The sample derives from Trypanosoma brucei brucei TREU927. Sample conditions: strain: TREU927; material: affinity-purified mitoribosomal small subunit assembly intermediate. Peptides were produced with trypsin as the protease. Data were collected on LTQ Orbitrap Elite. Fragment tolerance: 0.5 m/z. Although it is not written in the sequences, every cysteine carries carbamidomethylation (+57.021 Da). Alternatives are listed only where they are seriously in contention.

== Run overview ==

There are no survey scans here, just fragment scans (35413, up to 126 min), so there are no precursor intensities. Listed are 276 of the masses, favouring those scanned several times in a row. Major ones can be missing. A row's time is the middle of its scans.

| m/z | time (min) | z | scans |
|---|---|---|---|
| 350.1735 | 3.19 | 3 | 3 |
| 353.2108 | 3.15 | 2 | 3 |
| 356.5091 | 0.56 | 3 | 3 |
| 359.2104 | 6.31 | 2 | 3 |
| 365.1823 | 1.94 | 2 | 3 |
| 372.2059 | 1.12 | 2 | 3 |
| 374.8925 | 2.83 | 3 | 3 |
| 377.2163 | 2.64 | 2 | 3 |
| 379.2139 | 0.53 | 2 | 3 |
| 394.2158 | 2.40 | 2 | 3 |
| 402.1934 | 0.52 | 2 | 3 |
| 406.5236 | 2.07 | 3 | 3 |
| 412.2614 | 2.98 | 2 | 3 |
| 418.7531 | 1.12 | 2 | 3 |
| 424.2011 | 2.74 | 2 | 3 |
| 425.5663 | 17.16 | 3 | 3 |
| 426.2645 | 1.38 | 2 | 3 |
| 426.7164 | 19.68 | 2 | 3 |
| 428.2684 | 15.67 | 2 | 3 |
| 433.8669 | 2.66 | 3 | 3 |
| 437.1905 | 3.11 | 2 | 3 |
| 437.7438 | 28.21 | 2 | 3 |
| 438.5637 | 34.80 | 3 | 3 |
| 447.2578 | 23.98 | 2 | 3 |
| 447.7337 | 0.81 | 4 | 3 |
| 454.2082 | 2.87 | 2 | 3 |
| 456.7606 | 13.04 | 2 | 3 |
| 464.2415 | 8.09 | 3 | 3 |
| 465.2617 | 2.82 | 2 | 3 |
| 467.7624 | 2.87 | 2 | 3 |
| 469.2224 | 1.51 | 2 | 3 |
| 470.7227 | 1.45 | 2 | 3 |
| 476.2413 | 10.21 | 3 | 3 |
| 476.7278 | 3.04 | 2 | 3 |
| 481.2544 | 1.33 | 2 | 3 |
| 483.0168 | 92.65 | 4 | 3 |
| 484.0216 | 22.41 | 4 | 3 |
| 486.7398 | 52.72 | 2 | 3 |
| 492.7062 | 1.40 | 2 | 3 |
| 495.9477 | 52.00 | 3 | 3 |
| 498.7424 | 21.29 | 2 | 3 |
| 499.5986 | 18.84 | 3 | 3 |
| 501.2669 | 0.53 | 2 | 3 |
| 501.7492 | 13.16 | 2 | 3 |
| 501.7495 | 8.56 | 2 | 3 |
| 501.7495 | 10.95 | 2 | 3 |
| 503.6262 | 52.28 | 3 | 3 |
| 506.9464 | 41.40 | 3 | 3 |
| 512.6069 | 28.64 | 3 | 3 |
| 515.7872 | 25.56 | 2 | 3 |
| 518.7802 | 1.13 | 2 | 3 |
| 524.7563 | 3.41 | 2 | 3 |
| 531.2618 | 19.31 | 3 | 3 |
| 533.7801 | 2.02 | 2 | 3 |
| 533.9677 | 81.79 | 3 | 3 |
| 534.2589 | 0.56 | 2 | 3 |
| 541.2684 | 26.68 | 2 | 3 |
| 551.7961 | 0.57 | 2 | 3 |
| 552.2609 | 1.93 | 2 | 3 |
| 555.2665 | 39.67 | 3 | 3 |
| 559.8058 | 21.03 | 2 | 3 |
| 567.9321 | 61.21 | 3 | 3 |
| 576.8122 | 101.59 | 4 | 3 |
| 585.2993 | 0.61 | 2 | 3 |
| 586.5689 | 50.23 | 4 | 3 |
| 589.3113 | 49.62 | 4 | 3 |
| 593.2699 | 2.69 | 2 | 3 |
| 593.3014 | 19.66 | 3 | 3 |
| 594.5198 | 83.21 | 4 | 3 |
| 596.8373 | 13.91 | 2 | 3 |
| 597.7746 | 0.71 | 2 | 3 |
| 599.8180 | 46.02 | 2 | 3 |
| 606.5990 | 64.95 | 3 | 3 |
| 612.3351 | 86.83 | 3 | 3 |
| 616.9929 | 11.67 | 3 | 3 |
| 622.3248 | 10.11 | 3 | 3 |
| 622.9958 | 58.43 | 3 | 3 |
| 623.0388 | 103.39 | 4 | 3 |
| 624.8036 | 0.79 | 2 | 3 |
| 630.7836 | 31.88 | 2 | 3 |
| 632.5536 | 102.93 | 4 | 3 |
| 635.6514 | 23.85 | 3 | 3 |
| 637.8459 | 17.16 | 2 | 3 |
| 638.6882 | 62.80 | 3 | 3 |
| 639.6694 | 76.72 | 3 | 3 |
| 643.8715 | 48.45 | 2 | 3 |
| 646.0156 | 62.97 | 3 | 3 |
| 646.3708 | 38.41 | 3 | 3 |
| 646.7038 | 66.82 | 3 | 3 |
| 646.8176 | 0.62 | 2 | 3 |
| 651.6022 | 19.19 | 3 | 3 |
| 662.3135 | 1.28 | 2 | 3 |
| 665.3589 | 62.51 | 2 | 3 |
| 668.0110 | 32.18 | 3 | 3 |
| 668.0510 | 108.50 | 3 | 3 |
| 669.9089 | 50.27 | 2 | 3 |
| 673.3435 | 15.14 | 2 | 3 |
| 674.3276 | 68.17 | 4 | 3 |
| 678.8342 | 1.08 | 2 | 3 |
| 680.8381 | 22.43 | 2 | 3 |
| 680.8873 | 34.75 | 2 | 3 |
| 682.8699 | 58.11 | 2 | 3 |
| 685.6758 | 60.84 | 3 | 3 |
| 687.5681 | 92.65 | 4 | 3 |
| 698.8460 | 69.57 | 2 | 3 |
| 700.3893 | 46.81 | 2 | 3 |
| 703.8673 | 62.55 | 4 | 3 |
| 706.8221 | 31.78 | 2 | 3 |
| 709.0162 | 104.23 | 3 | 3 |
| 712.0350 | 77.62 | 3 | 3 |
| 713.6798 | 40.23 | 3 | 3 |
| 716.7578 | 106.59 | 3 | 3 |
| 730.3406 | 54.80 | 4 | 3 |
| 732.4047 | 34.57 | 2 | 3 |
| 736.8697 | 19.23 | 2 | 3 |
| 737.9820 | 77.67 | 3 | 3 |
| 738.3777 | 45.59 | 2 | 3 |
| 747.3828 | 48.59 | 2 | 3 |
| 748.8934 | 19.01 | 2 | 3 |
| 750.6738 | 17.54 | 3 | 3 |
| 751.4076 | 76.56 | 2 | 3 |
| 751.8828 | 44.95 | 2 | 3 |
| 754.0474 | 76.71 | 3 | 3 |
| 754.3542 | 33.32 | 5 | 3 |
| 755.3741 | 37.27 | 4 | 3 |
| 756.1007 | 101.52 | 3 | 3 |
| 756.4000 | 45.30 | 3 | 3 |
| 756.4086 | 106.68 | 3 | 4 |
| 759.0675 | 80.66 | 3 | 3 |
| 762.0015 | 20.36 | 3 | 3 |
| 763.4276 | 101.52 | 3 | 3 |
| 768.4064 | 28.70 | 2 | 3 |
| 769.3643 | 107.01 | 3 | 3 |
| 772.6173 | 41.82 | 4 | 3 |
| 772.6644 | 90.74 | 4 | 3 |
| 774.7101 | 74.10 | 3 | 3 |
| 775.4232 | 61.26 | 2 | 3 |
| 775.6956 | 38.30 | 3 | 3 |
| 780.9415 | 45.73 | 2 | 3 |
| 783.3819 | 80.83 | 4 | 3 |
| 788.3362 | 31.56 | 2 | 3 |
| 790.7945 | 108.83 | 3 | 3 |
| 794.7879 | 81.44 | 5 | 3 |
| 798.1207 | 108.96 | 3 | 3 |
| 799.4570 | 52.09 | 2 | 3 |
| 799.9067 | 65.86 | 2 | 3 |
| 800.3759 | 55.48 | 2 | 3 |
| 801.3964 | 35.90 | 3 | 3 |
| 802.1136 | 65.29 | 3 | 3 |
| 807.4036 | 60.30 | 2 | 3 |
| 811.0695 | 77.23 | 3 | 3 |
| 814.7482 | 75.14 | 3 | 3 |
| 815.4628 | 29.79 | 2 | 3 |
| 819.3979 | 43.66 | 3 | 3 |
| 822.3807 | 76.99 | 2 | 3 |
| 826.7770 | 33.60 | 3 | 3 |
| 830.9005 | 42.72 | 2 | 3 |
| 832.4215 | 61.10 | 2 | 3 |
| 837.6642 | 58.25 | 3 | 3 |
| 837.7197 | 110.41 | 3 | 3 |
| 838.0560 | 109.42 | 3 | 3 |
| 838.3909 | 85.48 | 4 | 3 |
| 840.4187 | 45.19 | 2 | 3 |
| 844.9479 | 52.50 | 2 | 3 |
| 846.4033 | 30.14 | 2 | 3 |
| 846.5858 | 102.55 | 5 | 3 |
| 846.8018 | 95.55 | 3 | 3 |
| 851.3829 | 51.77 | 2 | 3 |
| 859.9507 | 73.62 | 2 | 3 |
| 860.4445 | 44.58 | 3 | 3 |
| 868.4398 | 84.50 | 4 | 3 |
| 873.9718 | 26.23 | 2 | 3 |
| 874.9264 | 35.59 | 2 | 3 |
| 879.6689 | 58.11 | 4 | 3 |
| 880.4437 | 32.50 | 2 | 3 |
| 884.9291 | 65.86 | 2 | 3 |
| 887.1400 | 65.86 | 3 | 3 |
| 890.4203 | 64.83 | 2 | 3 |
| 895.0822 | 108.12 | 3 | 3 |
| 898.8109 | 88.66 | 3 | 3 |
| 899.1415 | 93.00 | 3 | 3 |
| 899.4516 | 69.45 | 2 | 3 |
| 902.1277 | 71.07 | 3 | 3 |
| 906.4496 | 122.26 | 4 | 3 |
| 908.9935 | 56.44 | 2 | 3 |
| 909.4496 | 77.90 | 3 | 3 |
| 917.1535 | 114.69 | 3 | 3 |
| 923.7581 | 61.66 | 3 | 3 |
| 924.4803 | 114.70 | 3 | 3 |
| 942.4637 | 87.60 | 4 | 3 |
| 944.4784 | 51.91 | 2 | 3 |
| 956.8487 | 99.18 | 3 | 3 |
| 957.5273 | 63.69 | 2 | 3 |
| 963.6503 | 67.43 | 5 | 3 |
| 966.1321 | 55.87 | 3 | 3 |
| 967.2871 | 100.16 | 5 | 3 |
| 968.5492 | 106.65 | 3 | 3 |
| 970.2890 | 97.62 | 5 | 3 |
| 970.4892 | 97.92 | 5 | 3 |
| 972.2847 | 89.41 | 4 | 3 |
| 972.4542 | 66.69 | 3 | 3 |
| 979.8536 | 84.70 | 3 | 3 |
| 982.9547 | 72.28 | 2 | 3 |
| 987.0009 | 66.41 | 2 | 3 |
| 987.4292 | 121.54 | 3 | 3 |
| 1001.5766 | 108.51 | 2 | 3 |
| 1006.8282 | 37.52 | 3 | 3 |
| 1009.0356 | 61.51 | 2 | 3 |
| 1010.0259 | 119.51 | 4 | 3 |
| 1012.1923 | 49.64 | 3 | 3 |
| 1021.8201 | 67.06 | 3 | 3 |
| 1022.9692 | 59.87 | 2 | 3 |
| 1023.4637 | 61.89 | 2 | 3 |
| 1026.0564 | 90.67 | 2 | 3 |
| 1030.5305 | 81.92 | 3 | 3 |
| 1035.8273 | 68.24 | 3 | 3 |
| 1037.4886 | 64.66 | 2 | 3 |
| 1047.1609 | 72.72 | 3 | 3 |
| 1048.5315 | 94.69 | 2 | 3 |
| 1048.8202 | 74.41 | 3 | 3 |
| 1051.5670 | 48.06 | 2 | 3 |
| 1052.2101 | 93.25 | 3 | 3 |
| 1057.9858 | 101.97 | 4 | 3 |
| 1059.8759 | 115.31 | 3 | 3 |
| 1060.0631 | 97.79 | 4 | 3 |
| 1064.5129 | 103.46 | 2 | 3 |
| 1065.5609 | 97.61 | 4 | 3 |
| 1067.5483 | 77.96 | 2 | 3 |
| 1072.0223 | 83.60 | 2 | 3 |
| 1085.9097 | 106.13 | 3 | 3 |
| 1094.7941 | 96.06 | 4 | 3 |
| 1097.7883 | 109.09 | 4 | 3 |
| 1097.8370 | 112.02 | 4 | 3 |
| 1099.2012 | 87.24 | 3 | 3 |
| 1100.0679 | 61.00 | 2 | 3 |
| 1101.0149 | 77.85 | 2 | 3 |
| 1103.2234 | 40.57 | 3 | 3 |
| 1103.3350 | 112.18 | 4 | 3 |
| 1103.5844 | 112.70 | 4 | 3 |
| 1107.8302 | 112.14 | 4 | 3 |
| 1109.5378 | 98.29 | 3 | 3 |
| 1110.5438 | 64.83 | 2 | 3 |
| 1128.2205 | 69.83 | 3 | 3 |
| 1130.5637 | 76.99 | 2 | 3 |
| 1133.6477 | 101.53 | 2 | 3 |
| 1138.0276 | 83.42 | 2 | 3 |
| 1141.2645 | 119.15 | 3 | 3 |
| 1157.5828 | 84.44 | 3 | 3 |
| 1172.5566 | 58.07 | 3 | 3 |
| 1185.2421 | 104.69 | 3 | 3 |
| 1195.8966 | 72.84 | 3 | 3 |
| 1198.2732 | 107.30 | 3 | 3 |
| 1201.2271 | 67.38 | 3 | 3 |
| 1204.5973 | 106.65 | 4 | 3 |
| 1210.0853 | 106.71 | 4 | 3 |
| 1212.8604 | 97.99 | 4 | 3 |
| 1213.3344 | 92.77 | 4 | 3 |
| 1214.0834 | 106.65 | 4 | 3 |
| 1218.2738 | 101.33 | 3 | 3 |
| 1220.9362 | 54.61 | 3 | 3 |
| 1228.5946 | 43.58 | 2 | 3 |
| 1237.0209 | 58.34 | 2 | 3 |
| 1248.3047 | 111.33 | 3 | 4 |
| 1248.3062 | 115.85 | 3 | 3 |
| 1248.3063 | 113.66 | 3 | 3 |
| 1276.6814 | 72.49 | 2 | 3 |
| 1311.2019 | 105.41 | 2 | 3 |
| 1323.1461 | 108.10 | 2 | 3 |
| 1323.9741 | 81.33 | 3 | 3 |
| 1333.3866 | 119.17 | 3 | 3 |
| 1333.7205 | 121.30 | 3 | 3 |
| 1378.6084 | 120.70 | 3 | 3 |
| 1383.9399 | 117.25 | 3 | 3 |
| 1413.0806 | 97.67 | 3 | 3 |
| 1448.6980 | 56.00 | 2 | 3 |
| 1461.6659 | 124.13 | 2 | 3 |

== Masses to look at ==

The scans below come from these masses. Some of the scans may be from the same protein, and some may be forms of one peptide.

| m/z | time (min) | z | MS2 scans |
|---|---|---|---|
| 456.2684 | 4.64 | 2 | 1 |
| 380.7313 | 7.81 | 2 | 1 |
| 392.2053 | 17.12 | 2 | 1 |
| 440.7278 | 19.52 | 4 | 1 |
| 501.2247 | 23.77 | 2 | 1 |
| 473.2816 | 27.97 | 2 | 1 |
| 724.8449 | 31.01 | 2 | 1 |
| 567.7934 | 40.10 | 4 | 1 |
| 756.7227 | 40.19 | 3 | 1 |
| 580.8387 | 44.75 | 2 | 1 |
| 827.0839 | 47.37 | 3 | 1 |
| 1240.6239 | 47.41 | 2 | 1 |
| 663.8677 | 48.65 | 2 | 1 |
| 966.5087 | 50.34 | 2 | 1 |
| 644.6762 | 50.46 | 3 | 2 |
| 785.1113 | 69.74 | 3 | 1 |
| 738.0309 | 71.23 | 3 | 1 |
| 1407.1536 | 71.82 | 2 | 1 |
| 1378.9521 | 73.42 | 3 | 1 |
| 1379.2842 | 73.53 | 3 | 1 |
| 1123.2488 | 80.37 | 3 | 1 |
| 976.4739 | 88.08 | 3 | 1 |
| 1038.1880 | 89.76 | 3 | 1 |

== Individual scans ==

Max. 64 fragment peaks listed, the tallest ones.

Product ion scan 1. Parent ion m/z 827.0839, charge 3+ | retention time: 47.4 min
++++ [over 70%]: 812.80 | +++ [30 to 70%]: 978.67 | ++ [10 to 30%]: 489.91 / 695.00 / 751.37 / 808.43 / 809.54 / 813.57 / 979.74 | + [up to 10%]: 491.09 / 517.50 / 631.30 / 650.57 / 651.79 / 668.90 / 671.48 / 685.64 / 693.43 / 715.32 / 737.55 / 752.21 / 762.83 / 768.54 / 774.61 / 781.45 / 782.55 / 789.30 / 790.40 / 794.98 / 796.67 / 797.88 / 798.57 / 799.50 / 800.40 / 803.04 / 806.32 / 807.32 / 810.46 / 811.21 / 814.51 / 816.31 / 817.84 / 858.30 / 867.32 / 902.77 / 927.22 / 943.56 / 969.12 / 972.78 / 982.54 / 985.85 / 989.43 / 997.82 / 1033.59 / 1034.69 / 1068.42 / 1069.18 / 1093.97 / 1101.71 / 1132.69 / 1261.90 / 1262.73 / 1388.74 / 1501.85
Matches:
#1 ELMQEEAAAQSEAIPPLSPAAPTK, good
Fragment annotation: 489.91 [y10(2+)]; 631.30 [b5]; 671.48 [y7]; 695.00 [b13(2+)]; 751.37 [b14(2+)]; 978.67 [y10]; 979.74 [y10 isotope]; 1101.71 [b10]; 1388.74 [b13]; 1501.85 [b14]

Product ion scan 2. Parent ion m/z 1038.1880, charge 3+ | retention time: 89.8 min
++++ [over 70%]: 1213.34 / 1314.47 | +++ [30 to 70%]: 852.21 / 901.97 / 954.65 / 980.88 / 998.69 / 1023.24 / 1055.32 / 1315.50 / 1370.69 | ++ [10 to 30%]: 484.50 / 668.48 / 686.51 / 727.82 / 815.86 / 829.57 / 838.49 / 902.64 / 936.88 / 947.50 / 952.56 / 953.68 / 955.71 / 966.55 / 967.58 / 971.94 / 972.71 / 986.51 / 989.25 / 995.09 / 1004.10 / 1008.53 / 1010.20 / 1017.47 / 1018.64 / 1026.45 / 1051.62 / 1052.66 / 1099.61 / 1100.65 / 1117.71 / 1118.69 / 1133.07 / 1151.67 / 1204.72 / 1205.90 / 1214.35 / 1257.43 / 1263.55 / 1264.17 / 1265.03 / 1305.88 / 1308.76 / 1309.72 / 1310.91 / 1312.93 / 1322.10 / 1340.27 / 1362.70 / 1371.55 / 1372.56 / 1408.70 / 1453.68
Matches: not identified

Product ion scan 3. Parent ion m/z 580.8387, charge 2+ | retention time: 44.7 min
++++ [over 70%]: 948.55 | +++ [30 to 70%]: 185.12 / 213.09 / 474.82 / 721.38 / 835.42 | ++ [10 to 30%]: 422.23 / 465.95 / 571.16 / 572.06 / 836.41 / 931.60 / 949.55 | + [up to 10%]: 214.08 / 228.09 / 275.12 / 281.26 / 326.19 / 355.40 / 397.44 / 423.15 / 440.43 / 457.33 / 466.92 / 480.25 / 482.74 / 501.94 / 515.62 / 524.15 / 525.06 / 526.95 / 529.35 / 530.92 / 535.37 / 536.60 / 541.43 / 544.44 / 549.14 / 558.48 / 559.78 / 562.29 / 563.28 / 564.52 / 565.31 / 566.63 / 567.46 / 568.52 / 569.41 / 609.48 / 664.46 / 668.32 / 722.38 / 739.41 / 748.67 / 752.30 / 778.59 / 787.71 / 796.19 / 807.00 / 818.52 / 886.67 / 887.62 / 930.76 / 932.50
Matches:
#1 LVLNGELFGAK, firm
Fragment annotation: 185.12 [a2]; 213.09 [b2]; 275.12 [y3]; 326.19 [b3]; 422.23 [y4 or b4-18]; 465.95 [y9-18(2+)]; 474.82 [y9(2+)]; 480.25 [b5-17]; 535.37 [y5]; 572.06 [prec-18(2+)]; 721.38 [y7]; 739.41 [b7]; 835.42 [y8]; 836.41 [y8 isotope]; 948.55 [y9]; 949.55 [y9 isotope]

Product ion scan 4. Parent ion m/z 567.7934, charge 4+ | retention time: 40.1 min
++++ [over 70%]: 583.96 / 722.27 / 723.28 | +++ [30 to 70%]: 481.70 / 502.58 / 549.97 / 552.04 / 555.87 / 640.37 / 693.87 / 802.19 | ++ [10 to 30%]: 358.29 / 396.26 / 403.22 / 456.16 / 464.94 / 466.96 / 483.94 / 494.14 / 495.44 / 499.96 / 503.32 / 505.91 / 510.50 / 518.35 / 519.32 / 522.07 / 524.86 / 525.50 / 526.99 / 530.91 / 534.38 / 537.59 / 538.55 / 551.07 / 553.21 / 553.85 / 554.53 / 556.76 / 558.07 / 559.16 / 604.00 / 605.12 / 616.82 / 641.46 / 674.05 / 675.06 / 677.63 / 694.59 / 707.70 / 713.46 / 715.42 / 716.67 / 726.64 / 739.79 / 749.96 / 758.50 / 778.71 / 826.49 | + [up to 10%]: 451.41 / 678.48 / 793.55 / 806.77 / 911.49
Matches:
#1 VHGTNFGIYLINQGDHEVVR, good
Fragment annotation: 481.70 [y12(3+)]; 495.44 [b9(2+)]; 502.58 [y4]; 552.04 [b10(2+)]; 583.96 [y10(2+)]; 640.37 [y11(2+)]; 722.27 [y12(2+)]; 778.71 [y13(2+)]; 826.49 [b8]

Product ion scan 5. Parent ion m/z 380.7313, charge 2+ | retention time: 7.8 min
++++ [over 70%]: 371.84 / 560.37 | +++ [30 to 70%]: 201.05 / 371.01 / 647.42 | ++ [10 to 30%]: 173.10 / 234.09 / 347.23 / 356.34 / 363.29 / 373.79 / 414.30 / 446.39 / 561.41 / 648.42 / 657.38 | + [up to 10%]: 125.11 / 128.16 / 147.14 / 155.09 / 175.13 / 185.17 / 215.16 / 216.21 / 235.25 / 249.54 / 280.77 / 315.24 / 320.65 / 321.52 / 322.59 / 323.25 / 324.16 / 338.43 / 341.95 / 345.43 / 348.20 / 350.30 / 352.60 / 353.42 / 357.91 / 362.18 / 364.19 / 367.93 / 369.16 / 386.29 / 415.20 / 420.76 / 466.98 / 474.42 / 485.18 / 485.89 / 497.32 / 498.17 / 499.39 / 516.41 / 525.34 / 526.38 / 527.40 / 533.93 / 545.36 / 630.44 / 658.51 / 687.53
Matches:
#1 LSNVLSK, firm
Fragment annotation: 147.14 [y1]; 173.10 [a2]; 201.05 [b2]; 216.21 [y2-18]; 234.09 [y2]; 315.24 [b3]; 347.23 [y3]; 371.84 [prec-18(2+)]; 386.29 [a4]; 414.30 [b4]; 415.20 [b4 isotope]; 446.39 [y4]; 527.40 [b5]; 560.37 [y5]; 561.41 [y5 isotope]; 647.42 [y6]; 648.42 [y6 isotope]

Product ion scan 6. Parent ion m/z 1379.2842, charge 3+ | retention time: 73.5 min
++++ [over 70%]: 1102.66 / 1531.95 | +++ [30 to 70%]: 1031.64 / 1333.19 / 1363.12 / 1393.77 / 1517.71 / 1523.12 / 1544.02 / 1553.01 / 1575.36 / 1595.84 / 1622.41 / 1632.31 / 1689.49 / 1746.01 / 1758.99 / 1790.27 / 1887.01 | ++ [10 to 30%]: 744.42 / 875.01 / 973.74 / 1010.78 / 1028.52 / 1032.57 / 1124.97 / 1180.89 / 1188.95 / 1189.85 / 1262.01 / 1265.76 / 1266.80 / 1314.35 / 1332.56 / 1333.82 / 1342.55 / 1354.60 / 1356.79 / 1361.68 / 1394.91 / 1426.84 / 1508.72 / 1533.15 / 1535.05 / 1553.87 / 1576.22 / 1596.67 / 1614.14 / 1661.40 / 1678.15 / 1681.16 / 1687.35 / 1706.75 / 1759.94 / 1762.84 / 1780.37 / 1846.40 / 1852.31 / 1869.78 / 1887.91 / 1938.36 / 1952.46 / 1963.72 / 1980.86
Matches:
#1 EWEEAINNSPWDHMSHVWQYSDQYASSIGEAAALGR via the M+1 peak, tentative
#2 EWEEAIN(+0.98)NSPWDHMSHVWQYSDQYASSIGEAAALGR, speculative
#3 EWEEAINN(+0.98)SPWDHMSHVWQYSDQYASSIGEAAALGR, speculative
Fragment annotation (first sequence): 744.42 [y8]; 1031.64 [y11]; 1032.57 [y11 isotope]; 1102.66 [y12]; 1124.97 [b18(2+)]; 1188.95 [b19(2+)]; 1265.76 [y13]; 1266.80 [y13 isotope]; 1314.35 [b21(2+)]; 1332.56 [y24(2+)]; 1356.79 [b11]; 1393.77 [y14]; 1394.91 [y14 isotope]; 1426.84 [b23-18(2+)]; 1508.72 [y15]; 1531.95 [y27(2+)]; 1553.01 [b25(2+)]; 1575.36 [y28(2+)]; 1595.84 [y16]; 1596.67 [y16 isotope]; 1632.31 [y29(2+)]; 1687.35 [b28-18(2+)]; 1689.49 [y30(2+)]; 1746.01 [y31(2+)]; 1758.99 [y17]; 1759.94 [y17 isotope]; 1780.37 [b30-18(2+)]; 1887.01 [y18]; 1887.91 [y18 isotope]; 1952.46 [b34(2+)]; 1963.72 [b16]; 1980.86 [b35(2+)]

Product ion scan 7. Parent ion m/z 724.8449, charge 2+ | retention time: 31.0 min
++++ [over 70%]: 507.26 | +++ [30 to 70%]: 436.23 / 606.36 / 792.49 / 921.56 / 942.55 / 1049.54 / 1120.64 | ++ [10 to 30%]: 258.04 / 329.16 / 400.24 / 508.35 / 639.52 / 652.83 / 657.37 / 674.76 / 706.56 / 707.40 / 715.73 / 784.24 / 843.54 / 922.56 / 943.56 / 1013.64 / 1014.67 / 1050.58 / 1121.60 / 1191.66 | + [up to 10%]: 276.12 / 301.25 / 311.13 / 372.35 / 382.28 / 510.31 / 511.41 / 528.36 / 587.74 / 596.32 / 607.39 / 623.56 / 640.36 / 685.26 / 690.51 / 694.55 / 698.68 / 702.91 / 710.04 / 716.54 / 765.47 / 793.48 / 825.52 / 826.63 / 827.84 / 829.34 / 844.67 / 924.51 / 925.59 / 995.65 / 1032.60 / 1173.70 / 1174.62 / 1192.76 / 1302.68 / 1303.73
Matches:
#1 SGLAAQEWVACEK, firm
Fragment annotation: 258.04 [b3]; 276.12 [y2]; 301.25 [a4]; 311.13 [b4-18]; 329.16 [b4]; 372.35 [a5]; 382.28 [b5-18]; 400.24 [b5]; 436.23 [y3]; 507.26 [y4]; 508.35 [y4 isotope]; 510.31 [b6-18]; 528.36 [b6]; 596.32 [y10(2+)]; 606.36 [y5]; 607.39 [y5 isotope]; 639.52 [b7-18]; 652.83 [y11(2+)]; 657.37 [b7]; 715.73 [prec-18(2+)]; 792.49 [y6]; 793.48 [y6 isotope]; 825.52 [b8-18]; 843.54 [b8]; 921.56 [y7]; 922.56 [y7 isotope]; 924.51 [b9-18]; 942.55 [b9]; 943.56 [b9 isotope]; 995.65 [b10-18]; 1013.64 [b10]; 1014.67 [b10 isotope]; 1032.60 [y8-17]; 1049.54 [y8]; 1050.58 [y8 isotope]; 1120.64 [y9]; 1121.60 [y9 isotope]; 1173.70 [b11]; 1191.66 [y10]; 1192.76 [y10 isotope]; 1302.68 [b12]; 1303.73 [b12 isotope]

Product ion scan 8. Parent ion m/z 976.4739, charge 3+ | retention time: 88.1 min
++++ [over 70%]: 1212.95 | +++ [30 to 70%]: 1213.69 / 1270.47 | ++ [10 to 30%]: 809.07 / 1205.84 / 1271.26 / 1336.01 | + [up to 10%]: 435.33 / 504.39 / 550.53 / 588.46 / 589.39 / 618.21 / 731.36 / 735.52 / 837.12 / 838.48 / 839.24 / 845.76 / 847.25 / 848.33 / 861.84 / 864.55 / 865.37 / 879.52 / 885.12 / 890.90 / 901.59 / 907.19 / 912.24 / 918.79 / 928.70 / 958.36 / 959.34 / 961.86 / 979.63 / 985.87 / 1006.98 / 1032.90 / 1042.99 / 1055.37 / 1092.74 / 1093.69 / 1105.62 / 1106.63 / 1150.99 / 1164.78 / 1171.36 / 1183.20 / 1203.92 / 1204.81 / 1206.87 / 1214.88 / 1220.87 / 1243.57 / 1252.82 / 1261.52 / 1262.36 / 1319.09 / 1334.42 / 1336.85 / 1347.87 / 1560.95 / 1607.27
Matches:
#1 SGIMDPNENFFGYHILIDEFTAQIR, firm
Fragment annotation: 504.39 [b5]; 588.46 [y5]; 735.52 [y6]; 809.07 [y20(3+)]; 864.55 [y7]; 865.37 [y7 isotope]; 912.24 [y15(2+)]; 918.79 [b16(2+)]; 958.36 [b9]; 959.34 [b9 isotope]; 979.63 [y8]; 985.87 [y16(2+)]; 1032.90 [b18(2+)]; 1042.99 [y17(2+)]; 1092.74 [y9]; 1093.69 [y9 isotope]; 1105.62 [b10]; 1106.63 [b10 isotope]; 1205.84 [y10]; 1206.87 [y10 isotope]; 1212.95 [y20(2+)]; 1252.82 [b11]; 1270.47 [y21(2+)]; 1336.01 [y22(2+)]

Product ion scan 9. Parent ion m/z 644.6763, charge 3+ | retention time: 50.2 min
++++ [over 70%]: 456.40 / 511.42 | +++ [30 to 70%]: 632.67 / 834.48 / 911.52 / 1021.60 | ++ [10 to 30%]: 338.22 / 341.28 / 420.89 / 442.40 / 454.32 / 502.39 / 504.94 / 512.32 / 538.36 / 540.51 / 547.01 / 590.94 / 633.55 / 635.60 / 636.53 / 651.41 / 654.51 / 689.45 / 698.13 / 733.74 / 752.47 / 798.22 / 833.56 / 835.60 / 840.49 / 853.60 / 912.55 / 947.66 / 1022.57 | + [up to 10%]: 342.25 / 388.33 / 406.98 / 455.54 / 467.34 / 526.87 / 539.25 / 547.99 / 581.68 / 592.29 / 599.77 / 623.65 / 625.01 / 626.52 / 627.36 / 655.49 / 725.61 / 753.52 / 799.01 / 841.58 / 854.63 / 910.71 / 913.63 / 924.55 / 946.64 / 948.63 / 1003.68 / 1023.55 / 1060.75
Matches:
#1 PRPFGVWAPATTLAEYR, firm
Fragment annotation: 338.22 [y2]; 420.89 [b7(2+)]; 456.40 [b8(2+)]; 467.34 [y3]; 504.94 [b9(2+)]; 511.42 [y9(2+)]; 538.36 [y4]; 539.25 [y4 isotope]; 540.51 [b10(2+)]; 547.01 [y10(2+)]; 590.94 [b11(2+)]; 632.67 [b12-18(2+)]; 651.41 [y5]; 654.51 [b6]; 655.49 [b6 isotope]; 698.13 [b13(2+)]; 733.74 [b14(2+)]; 752.47 [y6]; 753.52 [y6 isotope]; 798.22 [b15(2+)]; 840.49 [b7]; 841.58 [b7 isotope]; 853.60 [y7]; 854.63 [y7 isotope]; 911.52 [b8]; 912.55 [b8 isotope]; 924.55 [y8]; 1021.60 [y9]; 1022.57 [y9 isotope]

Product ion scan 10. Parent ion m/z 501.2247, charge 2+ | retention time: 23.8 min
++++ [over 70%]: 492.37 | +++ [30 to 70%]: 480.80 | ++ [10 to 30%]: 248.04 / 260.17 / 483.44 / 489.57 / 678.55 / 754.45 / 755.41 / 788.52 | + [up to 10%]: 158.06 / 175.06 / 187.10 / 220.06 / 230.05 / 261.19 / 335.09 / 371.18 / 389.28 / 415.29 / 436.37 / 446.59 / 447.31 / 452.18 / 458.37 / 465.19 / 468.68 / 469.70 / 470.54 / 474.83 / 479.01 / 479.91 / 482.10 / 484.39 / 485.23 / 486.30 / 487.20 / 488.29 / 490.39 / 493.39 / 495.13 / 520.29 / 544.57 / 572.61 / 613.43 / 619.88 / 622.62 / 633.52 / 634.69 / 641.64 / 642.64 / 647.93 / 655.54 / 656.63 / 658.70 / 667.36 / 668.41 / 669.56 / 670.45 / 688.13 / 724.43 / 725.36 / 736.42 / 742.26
Matches:
#1 CSSFMELK, firm
Fragment annotation: 220.06 [a2]; 230.05 [b2-18]; 248.04 [b2]; 260.17 [y2]; 335.09 [b3]; 371.18 [y3-18]; 389.28 [y3]; 482.10 [b4]; 492.37 [prec-18(2+)]; 520.29 [y4]; 667.36 [y5]; 668.41 [y5 isotope]; 736.42 [y6-18]; 742.26 [b6]; 754.45 [y6]; 755.41 [y6 isotope]

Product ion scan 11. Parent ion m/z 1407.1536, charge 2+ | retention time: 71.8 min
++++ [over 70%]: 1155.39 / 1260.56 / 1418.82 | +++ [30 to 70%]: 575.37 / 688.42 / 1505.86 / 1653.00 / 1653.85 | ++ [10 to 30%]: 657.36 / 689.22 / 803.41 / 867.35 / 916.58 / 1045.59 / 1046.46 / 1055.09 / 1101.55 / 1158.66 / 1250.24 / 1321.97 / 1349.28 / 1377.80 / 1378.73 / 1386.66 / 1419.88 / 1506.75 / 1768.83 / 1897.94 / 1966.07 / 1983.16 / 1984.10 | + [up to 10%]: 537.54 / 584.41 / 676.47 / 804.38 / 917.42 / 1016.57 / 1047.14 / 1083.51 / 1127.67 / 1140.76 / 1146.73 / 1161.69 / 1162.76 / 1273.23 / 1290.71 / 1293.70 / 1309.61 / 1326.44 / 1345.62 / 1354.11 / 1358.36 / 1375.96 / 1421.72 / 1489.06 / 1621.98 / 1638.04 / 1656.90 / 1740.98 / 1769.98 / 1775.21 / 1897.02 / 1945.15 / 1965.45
Matches:
#1 YMPLPNDQSDFSPYIEIDLPSESR, firm
Fragment annotation: 575.37 [y5]; 584.41 [b5-18]; 688.42 [y6]; 689.22 [y6 isotope]; 803.41 [y7 or a7]; 916.58 [y8]; 1045.59 [y9]; 1046.46 [b9]; 1140.76 [y10-18]; 1155.39 [y20(2+)]; 1158.66 [y10]; 1161.69 [b10]; 1260.56 [y22(2+)]; 1290.71 [b11-18]; 1418.82 [y12]; 1419.88 [y12 isotope]; 1505.86 [y13]; 1506.75 [y13 isotope]; 1653.00 [y14]; 1653.85 [y14 isotope]; 1740.98 [a15]; 1768.83 [b15]; 1769.98 [b15 isotope]; 1897.94 [b16]; 1966.07 [y17-17]

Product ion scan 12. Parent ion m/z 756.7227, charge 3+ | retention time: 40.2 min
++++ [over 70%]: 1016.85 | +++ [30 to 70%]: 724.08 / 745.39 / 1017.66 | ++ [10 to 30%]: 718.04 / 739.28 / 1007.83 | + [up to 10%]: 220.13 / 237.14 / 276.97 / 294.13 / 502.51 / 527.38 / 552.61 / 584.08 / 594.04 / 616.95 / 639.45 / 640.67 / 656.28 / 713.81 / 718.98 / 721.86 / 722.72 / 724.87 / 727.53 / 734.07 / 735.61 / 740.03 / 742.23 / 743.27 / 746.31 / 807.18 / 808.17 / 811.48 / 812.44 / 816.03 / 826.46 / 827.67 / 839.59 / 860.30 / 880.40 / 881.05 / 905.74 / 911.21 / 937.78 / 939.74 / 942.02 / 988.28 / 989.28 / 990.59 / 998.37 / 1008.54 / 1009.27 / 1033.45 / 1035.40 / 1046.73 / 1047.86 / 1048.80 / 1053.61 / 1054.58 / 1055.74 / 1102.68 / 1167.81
Matches:
#1 VHGTNFGIYLINQGDHEVVR, firm
Fragment annotation: 237.14 [b2]; 527.38 [y9(2+)]; 639.45 [y5]; 718.04 [y19-18(3+) or y19-17(3+)]; 721.86 [y12(2+)]; 724.08 [y19(3+)]; 811.48 [y7]; 812.44 [y7 isotope]; 826.46 [b8]; 937.78 [y16(2+)]; 988.28 [y17(2+)]; 1007.83 [y18-18(2+)]; 1016.85 [y18(2+)]; 1053.61 [y9]; 1054.58 [y9 isotope]; 1102.68 [b10]

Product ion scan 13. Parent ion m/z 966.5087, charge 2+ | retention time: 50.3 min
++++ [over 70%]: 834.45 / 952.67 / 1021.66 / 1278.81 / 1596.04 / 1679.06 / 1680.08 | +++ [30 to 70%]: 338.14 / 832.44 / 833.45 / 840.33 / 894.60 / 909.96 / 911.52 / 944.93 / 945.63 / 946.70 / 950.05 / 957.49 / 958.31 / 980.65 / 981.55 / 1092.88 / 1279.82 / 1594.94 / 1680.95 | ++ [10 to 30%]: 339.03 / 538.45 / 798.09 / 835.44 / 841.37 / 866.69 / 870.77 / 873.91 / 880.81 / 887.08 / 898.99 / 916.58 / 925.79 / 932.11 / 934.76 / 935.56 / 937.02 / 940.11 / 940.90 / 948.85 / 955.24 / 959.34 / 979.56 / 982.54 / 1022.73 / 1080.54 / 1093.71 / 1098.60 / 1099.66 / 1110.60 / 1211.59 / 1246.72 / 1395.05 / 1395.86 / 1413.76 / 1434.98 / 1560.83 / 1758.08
Same neutral mass as scan 9, in a different charge state and at about the same time. The peaks in common include that scan's b8, b15(2+), y2 and y9.
Matches:
#1 PRPFGVWAPATTLAEYR, firm
Fragment annotation: 338.14 [y2]; 538.45 [y4 or b5-17]; 798.09 [b15(2+)]; 840.33 [y15(2+) or b7]; 911.52 [b8]; 957.49 [prec-18(2+)]; 1021.66 [y9]; 1022.73 [y9 isotope]; 1092.88 [y10]; 1093.71 [y10 isotope]; 1278.81 [y11]; 1279.82 [y11 isotope]; 1395.05 [b13]; 1434.98 [y13]; 1594.94 [b15]; 1679.06 [y15]; 1680.08 [y15 isotope]; 1758.08 [b16]

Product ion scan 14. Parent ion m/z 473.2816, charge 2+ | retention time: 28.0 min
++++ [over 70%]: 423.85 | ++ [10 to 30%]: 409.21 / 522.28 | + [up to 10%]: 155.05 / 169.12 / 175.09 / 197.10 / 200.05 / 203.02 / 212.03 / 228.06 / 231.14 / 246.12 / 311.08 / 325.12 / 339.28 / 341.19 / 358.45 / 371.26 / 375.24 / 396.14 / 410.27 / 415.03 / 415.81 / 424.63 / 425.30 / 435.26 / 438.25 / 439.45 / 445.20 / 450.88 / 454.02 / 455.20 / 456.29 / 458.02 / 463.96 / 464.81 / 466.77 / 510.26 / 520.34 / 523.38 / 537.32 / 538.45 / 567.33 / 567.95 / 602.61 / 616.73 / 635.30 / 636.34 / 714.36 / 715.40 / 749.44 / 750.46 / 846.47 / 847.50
Matches:
#1 VPNLLYAR, firm
Fragment annotation: 169.12 [a2]; 175.09 [y1]; 197.10 [b2]; 409.21 [y3]; 410.27 [y3 isotope]; 423.85 [y7(2+)]; 522.28 [y4]; 523.38 [y4 isotope]; 537.32 [b5]; 635.30 [y5]; 636.34 [y5 isotope]; 749.44 [y6]; 750.46 [y6 isotope]; 846.47 [y7]; 847.50 [y7 isotope]

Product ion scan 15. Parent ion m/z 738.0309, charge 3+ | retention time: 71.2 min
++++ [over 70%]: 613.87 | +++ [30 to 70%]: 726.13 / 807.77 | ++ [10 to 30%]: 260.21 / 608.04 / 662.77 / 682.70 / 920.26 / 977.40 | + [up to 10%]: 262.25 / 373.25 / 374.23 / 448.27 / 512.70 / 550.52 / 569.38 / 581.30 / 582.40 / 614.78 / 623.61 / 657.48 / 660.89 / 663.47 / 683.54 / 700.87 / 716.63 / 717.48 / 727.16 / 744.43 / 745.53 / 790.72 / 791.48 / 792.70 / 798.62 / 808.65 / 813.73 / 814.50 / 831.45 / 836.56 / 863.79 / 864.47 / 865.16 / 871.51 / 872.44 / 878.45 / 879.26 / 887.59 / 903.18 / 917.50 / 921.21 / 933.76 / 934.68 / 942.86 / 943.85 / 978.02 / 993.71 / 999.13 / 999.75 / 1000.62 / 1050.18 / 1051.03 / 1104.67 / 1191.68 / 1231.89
Matches:
#1 EPFPQYSPELHFFAFDIK, firm
Fragment annotation: 260.21 [y2]; 569.38 [y9(2+)]; 581.30 [b5-18 or y14(3+)]; 608.04 [y15-18(3+) or y15-17(3+)]; 613.87 [y15(3+)]; 662.77 [y16(3+)]; 663.47 [b11(2+)]; 682.70 [y11(2+)]; 726.13 [y12(2+)]; 744.43 [b6-18]; 745.53 [b6-18 isotope]; 807.77 [y13(2+)]; 831.45 [b7-18]; 871.51 [y14(2+)]; 887.59 [y7]; 920.26 [y15(2+)]; 977.40 [b16(2+)]; 993.71 [y16(2+)]

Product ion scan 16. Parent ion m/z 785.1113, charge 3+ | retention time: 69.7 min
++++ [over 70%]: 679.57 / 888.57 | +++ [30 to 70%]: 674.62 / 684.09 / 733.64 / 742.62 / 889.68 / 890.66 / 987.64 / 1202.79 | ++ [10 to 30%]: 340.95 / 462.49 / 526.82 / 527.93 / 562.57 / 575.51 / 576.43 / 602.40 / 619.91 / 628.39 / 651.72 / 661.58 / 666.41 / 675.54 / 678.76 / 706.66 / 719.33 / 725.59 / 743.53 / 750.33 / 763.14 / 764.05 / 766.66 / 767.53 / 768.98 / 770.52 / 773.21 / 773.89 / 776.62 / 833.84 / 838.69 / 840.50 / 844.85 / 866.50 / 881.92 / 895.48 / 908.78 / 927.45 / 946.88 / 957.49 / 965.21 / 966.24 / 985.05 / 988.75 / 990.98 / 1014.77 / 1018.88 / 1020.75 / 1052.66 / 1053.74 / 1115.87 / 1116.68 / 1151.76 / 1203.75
Matches:
#1 IGREPLLSGEVSQVDVVLMLAK, firm
Fragment annotation: 462.49 [b9(2+) or y4]; 575.51 [y5]; 576.43 [b11(2+)]; 619.91 [b12(2+)]; 651.72 [y12(2+)]; 666.41 [b6]; 674.62 [y6]; 675.54 [y6 isotope]; 684.09 [b13(2+)]; 733.64 [b14(2+)]; 840.50 [b16(2+)]; 844.85 [y16(2+)]; 888.57 [y8]; 889.68 [y8 isotope]; 946.88 [b18(2+)]; 987.64 [y9]; 988.75 [y9 isotope]; 1052.66 [b10]; 1053.74 [b10 isotope]; 1115.87 [y10]; 1116.68 [y10 isotope]; 1151.76 [b11]; 1202.79 [y11]; 1203.75 [y11 isotope]

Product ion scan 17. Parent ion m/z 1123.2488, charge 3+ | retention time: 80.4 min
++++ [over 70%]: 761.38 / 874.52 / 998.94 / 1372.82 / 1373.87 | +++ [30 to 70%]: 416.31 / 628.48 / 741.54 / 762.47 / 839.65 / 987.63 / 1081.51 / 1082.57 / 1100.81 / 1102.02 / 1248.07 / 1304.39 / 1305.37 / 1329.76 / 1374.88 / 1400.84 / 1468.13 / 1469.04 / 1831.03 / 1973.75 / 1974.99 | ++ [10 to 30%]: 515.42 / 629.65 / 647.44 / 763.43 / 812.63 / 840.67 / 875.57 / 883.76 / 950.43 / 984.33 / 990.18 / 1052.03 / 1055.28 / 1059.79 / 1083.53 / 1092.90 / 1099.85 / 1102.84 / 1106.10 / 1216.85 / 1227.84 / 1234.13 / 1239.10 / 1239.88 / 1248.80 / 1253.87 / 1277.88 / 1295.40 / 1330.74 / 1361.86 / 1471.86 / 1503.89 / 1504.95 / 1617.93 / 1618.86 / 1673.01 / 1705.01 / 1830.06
Matches:
#1 VRGNVTVISDSMLPQVEAAANDLLLNNVSDGR, good
Fragment annotation: 416.31 [y4-18]; 515.42 [y5-18]; 647.44 [y6]; 761.38 [y7]; 762.47 [y7 isotope]; 839.65 [b8]; 840.67 [b8 isotope]; 874.52 [y8]; 875.57 [y8 isotope]; 950.43 [y18(2+)]; 987.63 [y9]; 998.94 [y19(2+)]; 1055.28 [y20(2+)]; 1100.81 [y10]; 1248.07 [b24(2+)]; 1295.40 [b25-18(2+)]; 1304.39 [b25(2+)]; 1329.76 [y12]; 1330.74 [y12 isotope]; 1372.82 [b13]; 1373.87 [b13 isotope]; 1400.84 [y13]; 1468.13 [b28(2+)]; 1471.86 [y14]

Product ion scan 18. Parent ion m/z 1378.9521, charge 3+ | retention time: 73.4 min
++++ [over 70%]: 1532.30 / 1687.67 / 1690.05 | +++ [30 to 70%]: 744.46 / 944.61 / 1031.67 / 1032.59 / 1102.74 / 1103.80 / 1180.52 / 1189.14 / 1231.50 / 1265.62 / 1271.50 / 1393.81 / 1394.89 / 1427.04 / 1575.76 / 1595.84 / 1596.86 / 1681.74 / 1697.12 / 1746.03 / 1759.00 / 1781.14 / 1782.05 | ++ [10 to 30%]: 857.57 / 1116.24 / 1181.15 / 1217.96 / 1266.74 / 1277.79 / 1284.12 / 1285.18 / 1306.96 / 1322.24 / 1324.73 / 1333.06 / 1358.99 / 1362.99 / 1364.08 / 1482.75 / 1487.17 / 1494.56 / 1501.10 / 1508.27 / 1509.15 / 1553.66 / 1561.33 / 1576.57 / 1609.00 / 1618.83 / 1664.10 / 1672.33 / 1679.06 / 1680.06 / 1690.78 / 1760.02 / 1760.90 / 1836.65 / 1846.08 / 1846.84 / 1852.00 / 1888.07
Matches:
#1 EWEEAINNSPWDHMSHVWQYSDQYASSIGEAAALGR, good
Fragment annotation: 744.46 [y8]; 857.57 [y9]; 944.61 [y10]; 1031.67 [y11]; 1032.59 [y11 isotope]; 1102.74 [y12]; 1116.24 [b18-18(2+)]; 1189.14 [b19(2+)]; 1265.62 [y13]; 1266.74 [y13 isotope]; 1333.06 [y24(2+)]; 1393.81 [y14]; 1394.89 [y14 isotope]; 1508.27 [b24-18(2+)]; 1595.84 [y16]; 1596.86 [y16 isotope]; 1746.03 [y31(2+)]; 1759.00 [y17]; 1760.02 [y17 isotope]; 1846.08 [y33(2+)]

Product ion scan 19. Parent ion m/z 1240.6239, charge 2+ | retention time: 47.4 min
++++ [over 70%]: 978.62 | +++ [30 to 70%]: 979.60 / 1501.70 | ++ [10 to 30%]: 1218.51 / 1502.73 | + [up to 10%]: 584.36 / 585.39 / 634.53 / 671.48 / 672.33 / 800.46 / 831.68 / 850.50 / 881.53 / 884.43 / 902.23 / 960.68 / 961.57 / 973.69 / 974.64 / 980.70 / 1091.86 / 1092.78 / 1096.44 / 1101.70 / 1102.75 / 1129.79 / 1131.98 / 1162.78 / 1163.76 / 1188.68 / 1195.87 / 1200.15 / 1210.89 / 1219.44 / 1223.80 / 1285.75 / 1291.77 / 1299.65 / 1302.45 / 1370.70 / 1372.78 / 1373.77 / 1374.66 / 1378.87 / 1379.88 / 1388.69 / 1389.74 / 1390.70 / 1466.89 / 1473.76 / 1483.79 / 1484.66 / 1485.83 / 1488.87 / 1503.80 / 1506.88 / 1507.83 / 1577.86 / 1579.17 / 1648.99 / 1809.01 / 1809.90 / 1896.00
Matches:
#1 ELMQEEAAAQSEAIPPLSPAAPTK via the M+1 peak, good
Fragment annotation: 584.36 [y6]; 585.39 [y6 isotope]; 671.48 [y7]; 672.33 [y7 isotope]; 960.68 [y10-18]; 961.57 [y10-17]; 973.69 [b9]; 974.64 [b9 isotope]; 978.62 [y10]; 979.60 [y10 isotope]; 1091.86 [y11]; 1092.78 [y11 isotope]; 1101.70 [b10]; 1102.75 [b10 isotope]; 1162.78 [y12]; 1163.76 [y12 isotope]; 1188.68 [b11]; 1370.70 [b13-18]; 1378.87 [y14]; 1388.69 [b13]; 1389.74 [b13 isotope]; 1473.76 [a14]; 1483.79 [b14-18]; 1501.70 [b14]; 1502.73 [b14 isotope]; 1506.88 [y15]; 1507.83 [y15 isotope]; 1577.86 [y16]; 1648.99 [y17]; 1809.01 [b17]; 1809.90 [b17 isotope]

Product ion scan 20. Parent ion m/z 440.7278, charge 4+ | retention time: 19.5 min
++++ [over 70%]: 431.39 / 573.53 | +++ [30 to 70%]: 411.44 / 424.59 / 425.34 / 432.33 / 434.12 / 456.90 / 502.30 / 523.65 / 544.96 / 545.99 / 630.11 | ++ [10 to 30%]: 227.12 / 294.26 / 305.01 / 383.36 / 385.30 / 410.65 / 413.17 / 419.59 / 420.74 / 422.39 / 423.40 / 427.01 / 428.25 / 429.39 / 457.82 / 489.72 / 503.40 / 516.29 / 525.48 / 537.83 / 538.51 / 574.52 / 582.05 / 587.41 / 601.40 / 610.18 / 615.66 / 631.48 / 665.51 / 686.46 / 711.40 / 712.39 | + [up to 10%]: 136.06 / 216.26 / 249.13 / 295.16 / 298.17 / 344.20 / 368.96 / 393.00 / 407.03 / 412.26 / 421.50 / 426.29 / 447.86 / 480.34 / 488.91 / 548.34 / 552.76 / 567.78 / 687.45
Matches:
#1 REVYYHPEALAHFK, firm
Fragment annotation: 136.06 [imm(Y)]; 294.26 [y2]; 385.30 [b3]; 431.39 [y3]; 447.86 [y8-18(2+)]; 456.90 [y8(2+)]; 502.30 [y4]; 503.40 [y4 isotope]; 525.48 [y9(2+)]; 537.83 [b8(2+)]; 548.34 [b4]; 573.53 [b9(2+)]; 630.11 [b10(2+)]; 665.51 [b11(2+)]; 686.46 [y6]; 711.40 [b5]; 712.39 [b5 isotope]

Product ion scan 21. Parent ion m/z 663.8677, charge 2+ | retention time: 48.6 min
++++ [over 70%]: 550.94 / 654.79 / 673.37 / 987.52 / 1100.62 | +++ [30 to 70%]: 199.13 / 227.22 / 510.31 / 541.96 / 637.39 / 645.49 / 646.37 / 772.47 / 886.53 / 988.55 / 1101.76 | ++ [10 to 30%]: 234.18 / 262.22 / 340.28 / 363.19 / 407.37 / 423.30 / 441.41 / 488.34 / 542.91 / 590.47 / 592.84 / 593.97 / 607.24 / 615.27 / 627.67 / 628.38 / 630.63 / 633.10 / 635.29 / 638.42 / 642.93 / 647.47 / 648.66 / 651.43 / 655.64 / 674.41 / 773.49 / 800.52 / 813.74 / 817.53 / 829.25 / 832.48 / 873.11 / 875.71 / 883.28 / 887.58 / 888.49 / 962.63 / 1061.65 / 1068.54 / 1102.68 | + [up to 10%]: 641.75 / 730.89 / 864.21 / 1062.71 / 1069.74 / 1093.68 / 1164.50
Matches:
#1 LLITNVYFESK, firm
Fragment annotation: 199.13 [a2]; 227.22 [b2]; 234.18 [y2]; 340.28 [b3]; 363.19 [y3]; 423.30 [b4-18]; 441.41 [b4]; 510.31 [y4]; 550.94 [y9(2+)]; 637.39 [b6-17]; 654.79 [prec-18(2+)]; 673.37 [y5]; 674.41 [y5 isotope]; 772.47 [y6]; 773.49 [y6 isotope]; 800.52 [b7-17]; 817.53 [b7]; 886.53 [y7]; 887.58 [y7 isotope]; 987.52 [y8]; 988.55 [y8 isotope]; 1093.68 [b9]; 1100.62 [y9]; 1101.76 [y9 isotope]

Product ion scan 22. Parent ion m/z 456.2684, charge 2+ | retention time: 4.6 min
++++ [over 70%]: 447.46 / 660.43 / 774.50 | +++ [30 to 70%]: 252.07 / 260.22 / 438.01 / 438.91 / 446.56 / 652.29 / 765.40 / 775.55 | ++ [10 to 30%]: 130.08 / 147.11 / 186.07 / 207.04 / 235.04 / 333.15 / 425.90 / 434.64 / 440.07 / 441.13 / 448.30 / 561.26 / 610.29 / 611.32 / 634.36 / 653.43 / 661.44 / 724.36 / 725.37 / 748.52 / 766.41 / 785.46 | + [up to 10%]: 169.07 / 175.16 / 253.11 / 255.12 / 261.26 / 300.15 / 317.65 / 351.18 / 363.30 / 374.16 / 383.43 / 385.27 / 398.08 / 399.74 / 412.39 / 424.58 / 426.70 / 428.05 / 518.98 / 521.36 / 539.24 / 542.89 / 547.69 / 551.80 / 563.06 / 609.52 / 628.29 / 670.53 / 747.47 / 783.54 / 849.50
Matches:
#1 HNVSTIIK, firm
Fragment annotation: 130.08 [y1-17]; 147.11 [y1]; 235.04 [b2-17]; 252.07 [b2]; 260.22 [y2]; 333.15 [b3-18]; 351.18 [b3]; 447.46 [prec-18(2+)]; 521.36 [b5-18]; 539.24 [b5]; 561.26 [y5]; 634.36 [b6-18]; 652.29 [b6]; 653.43 [b6 isotope]; 660.43 [y6]; 661.44 [y6 isotope]; 747.47 [b7-18]; 765.40 [b7]; 766.41 [b7 isotope]; 774.50 [y7]; 775.55 [y7 isotope]

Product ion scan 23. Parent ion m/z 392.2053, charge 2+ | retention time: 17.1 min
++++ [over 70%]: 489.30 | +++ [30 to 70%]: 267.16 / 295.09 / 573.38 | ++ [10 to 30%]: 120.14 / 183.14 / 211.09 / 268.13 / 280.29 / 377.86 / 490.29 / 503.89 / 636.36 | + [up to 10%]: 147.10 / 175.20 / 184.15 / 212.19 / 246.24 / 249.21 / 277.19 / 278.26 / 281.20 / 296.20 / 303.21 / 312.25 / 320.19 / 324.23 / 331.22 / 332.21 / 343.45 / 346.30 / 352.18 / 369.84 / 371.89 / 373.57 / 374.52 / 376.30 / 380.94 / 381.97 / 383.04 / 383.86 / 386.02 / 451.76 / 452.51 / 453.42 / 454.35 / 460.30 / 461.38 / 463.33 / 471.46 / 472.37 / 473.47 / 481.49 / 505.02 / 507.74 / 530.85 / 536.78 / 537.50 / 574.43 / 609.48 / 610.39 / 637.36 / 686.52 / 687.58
Matches:
#1 FFGEGVK, good
Fragment annotation: 147.10 [y1]; 267.16 [a2]; 295.09 [b2]; 324.23 [a3]; 383.04 [prec-18(2+)]; 489.30 [y5]; 490.29 [y5 isotope]; 636.36 [y6]

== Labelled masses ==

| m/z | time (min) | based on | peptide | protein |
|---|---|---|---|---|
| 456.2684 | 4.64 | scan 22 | HNVSTIIK | REL1 |
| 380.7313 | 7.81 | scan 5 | LSNVLSK | REL1 |
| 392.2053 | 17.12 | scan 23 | FFGEGVK | Tb03.1J15.440 |
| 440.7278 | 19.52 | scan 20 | REVYYHPEALAHFK | Tb03.1J15.440 |
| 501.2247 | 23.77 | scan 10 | CSSFMELK | REL1 |
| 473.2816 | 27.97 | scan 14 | VPNLLYAR | REL1 |
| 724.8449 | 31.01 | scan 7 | SGLAAQEWVACEK | REL1 |
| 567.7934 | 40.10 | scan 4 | VHGTNFGIYLINQGDHEVVR | REL1 |
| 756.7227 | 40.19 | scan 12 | VHGTNFGIYLINQGDHEVVR | REL1 |
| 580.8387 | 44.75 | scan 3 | LVLNGELFGAK | REL1 |
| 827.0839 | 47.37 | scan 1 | ELMQEEAAAQSEAIPPLSPAAPTK | REL1 |
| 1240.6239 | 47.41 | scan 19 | ELMQEEAAAQSEAIPPLSPAAPTK via the M+1 peak | REL1 |
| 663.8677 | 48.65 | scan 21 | LLITNVYFESK | REL1 |
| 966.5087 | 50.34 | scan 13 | PRPFGVWAPATTLAEYR | Tb03.1J15.440 |
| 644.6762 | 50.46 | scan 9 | PRPFGVWAPATTLAEYR | Tb03.1J15.440 |
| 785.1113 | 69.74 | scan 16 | IGREPLLSGEVSQVDVVLMLAK | REL1 |
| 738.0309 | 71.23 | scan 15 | EPFPQYSPELHFFAFDIK | REL1 |
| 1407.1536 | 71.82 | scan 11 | YMPLPNDQSDFSPYIEIDLPSESR | REL1 |
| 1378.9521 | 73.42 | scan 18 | EWEEAINNSPWDHMSHVWQYSDQYASSIGEAAALGR | Tb03.1J15.440 |
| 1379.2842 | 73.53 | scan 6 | EWEEAINNSPWDHMSHVWQYSDQYASSIGEAAALGR via the M+1 peak (modification uncertain) | Tb03.1J15.440 |
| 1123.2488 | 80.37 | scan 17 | VRGNVTVISDSMLPQVEAAANDLLLNNVSDGR | REL1 |
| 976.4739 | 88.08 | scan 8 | SGIMDPNENFFGYHILIDEFTAQIR | REL1 |
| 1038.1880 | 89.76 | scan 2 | unassigned | - |

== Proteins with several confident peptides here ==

- Scans 1, 3, 4, 5, 7, 8, 10, 11, 12, 14, 15, 16, 17, 19, 21 and 22: 14 peptides of RNA-editing ligase 1, mitochondrial (REL1, P86926). These scans cover residues 45-68, 75-107, 112-136, 154-164, 195-212, 237-244, 300-307, 310-317, 341-401, 425-435 and 444-467 of its 469 residues.
- Scans 6, 9, 13, 18, 20 and 23: 4 peptides of Cytochrome c oxidase VII, putative (Tb03.1J15.440, Q57XX4). These scans cover residues 2-18, 37-50, 71-77 and 123-158 of its 165 residues.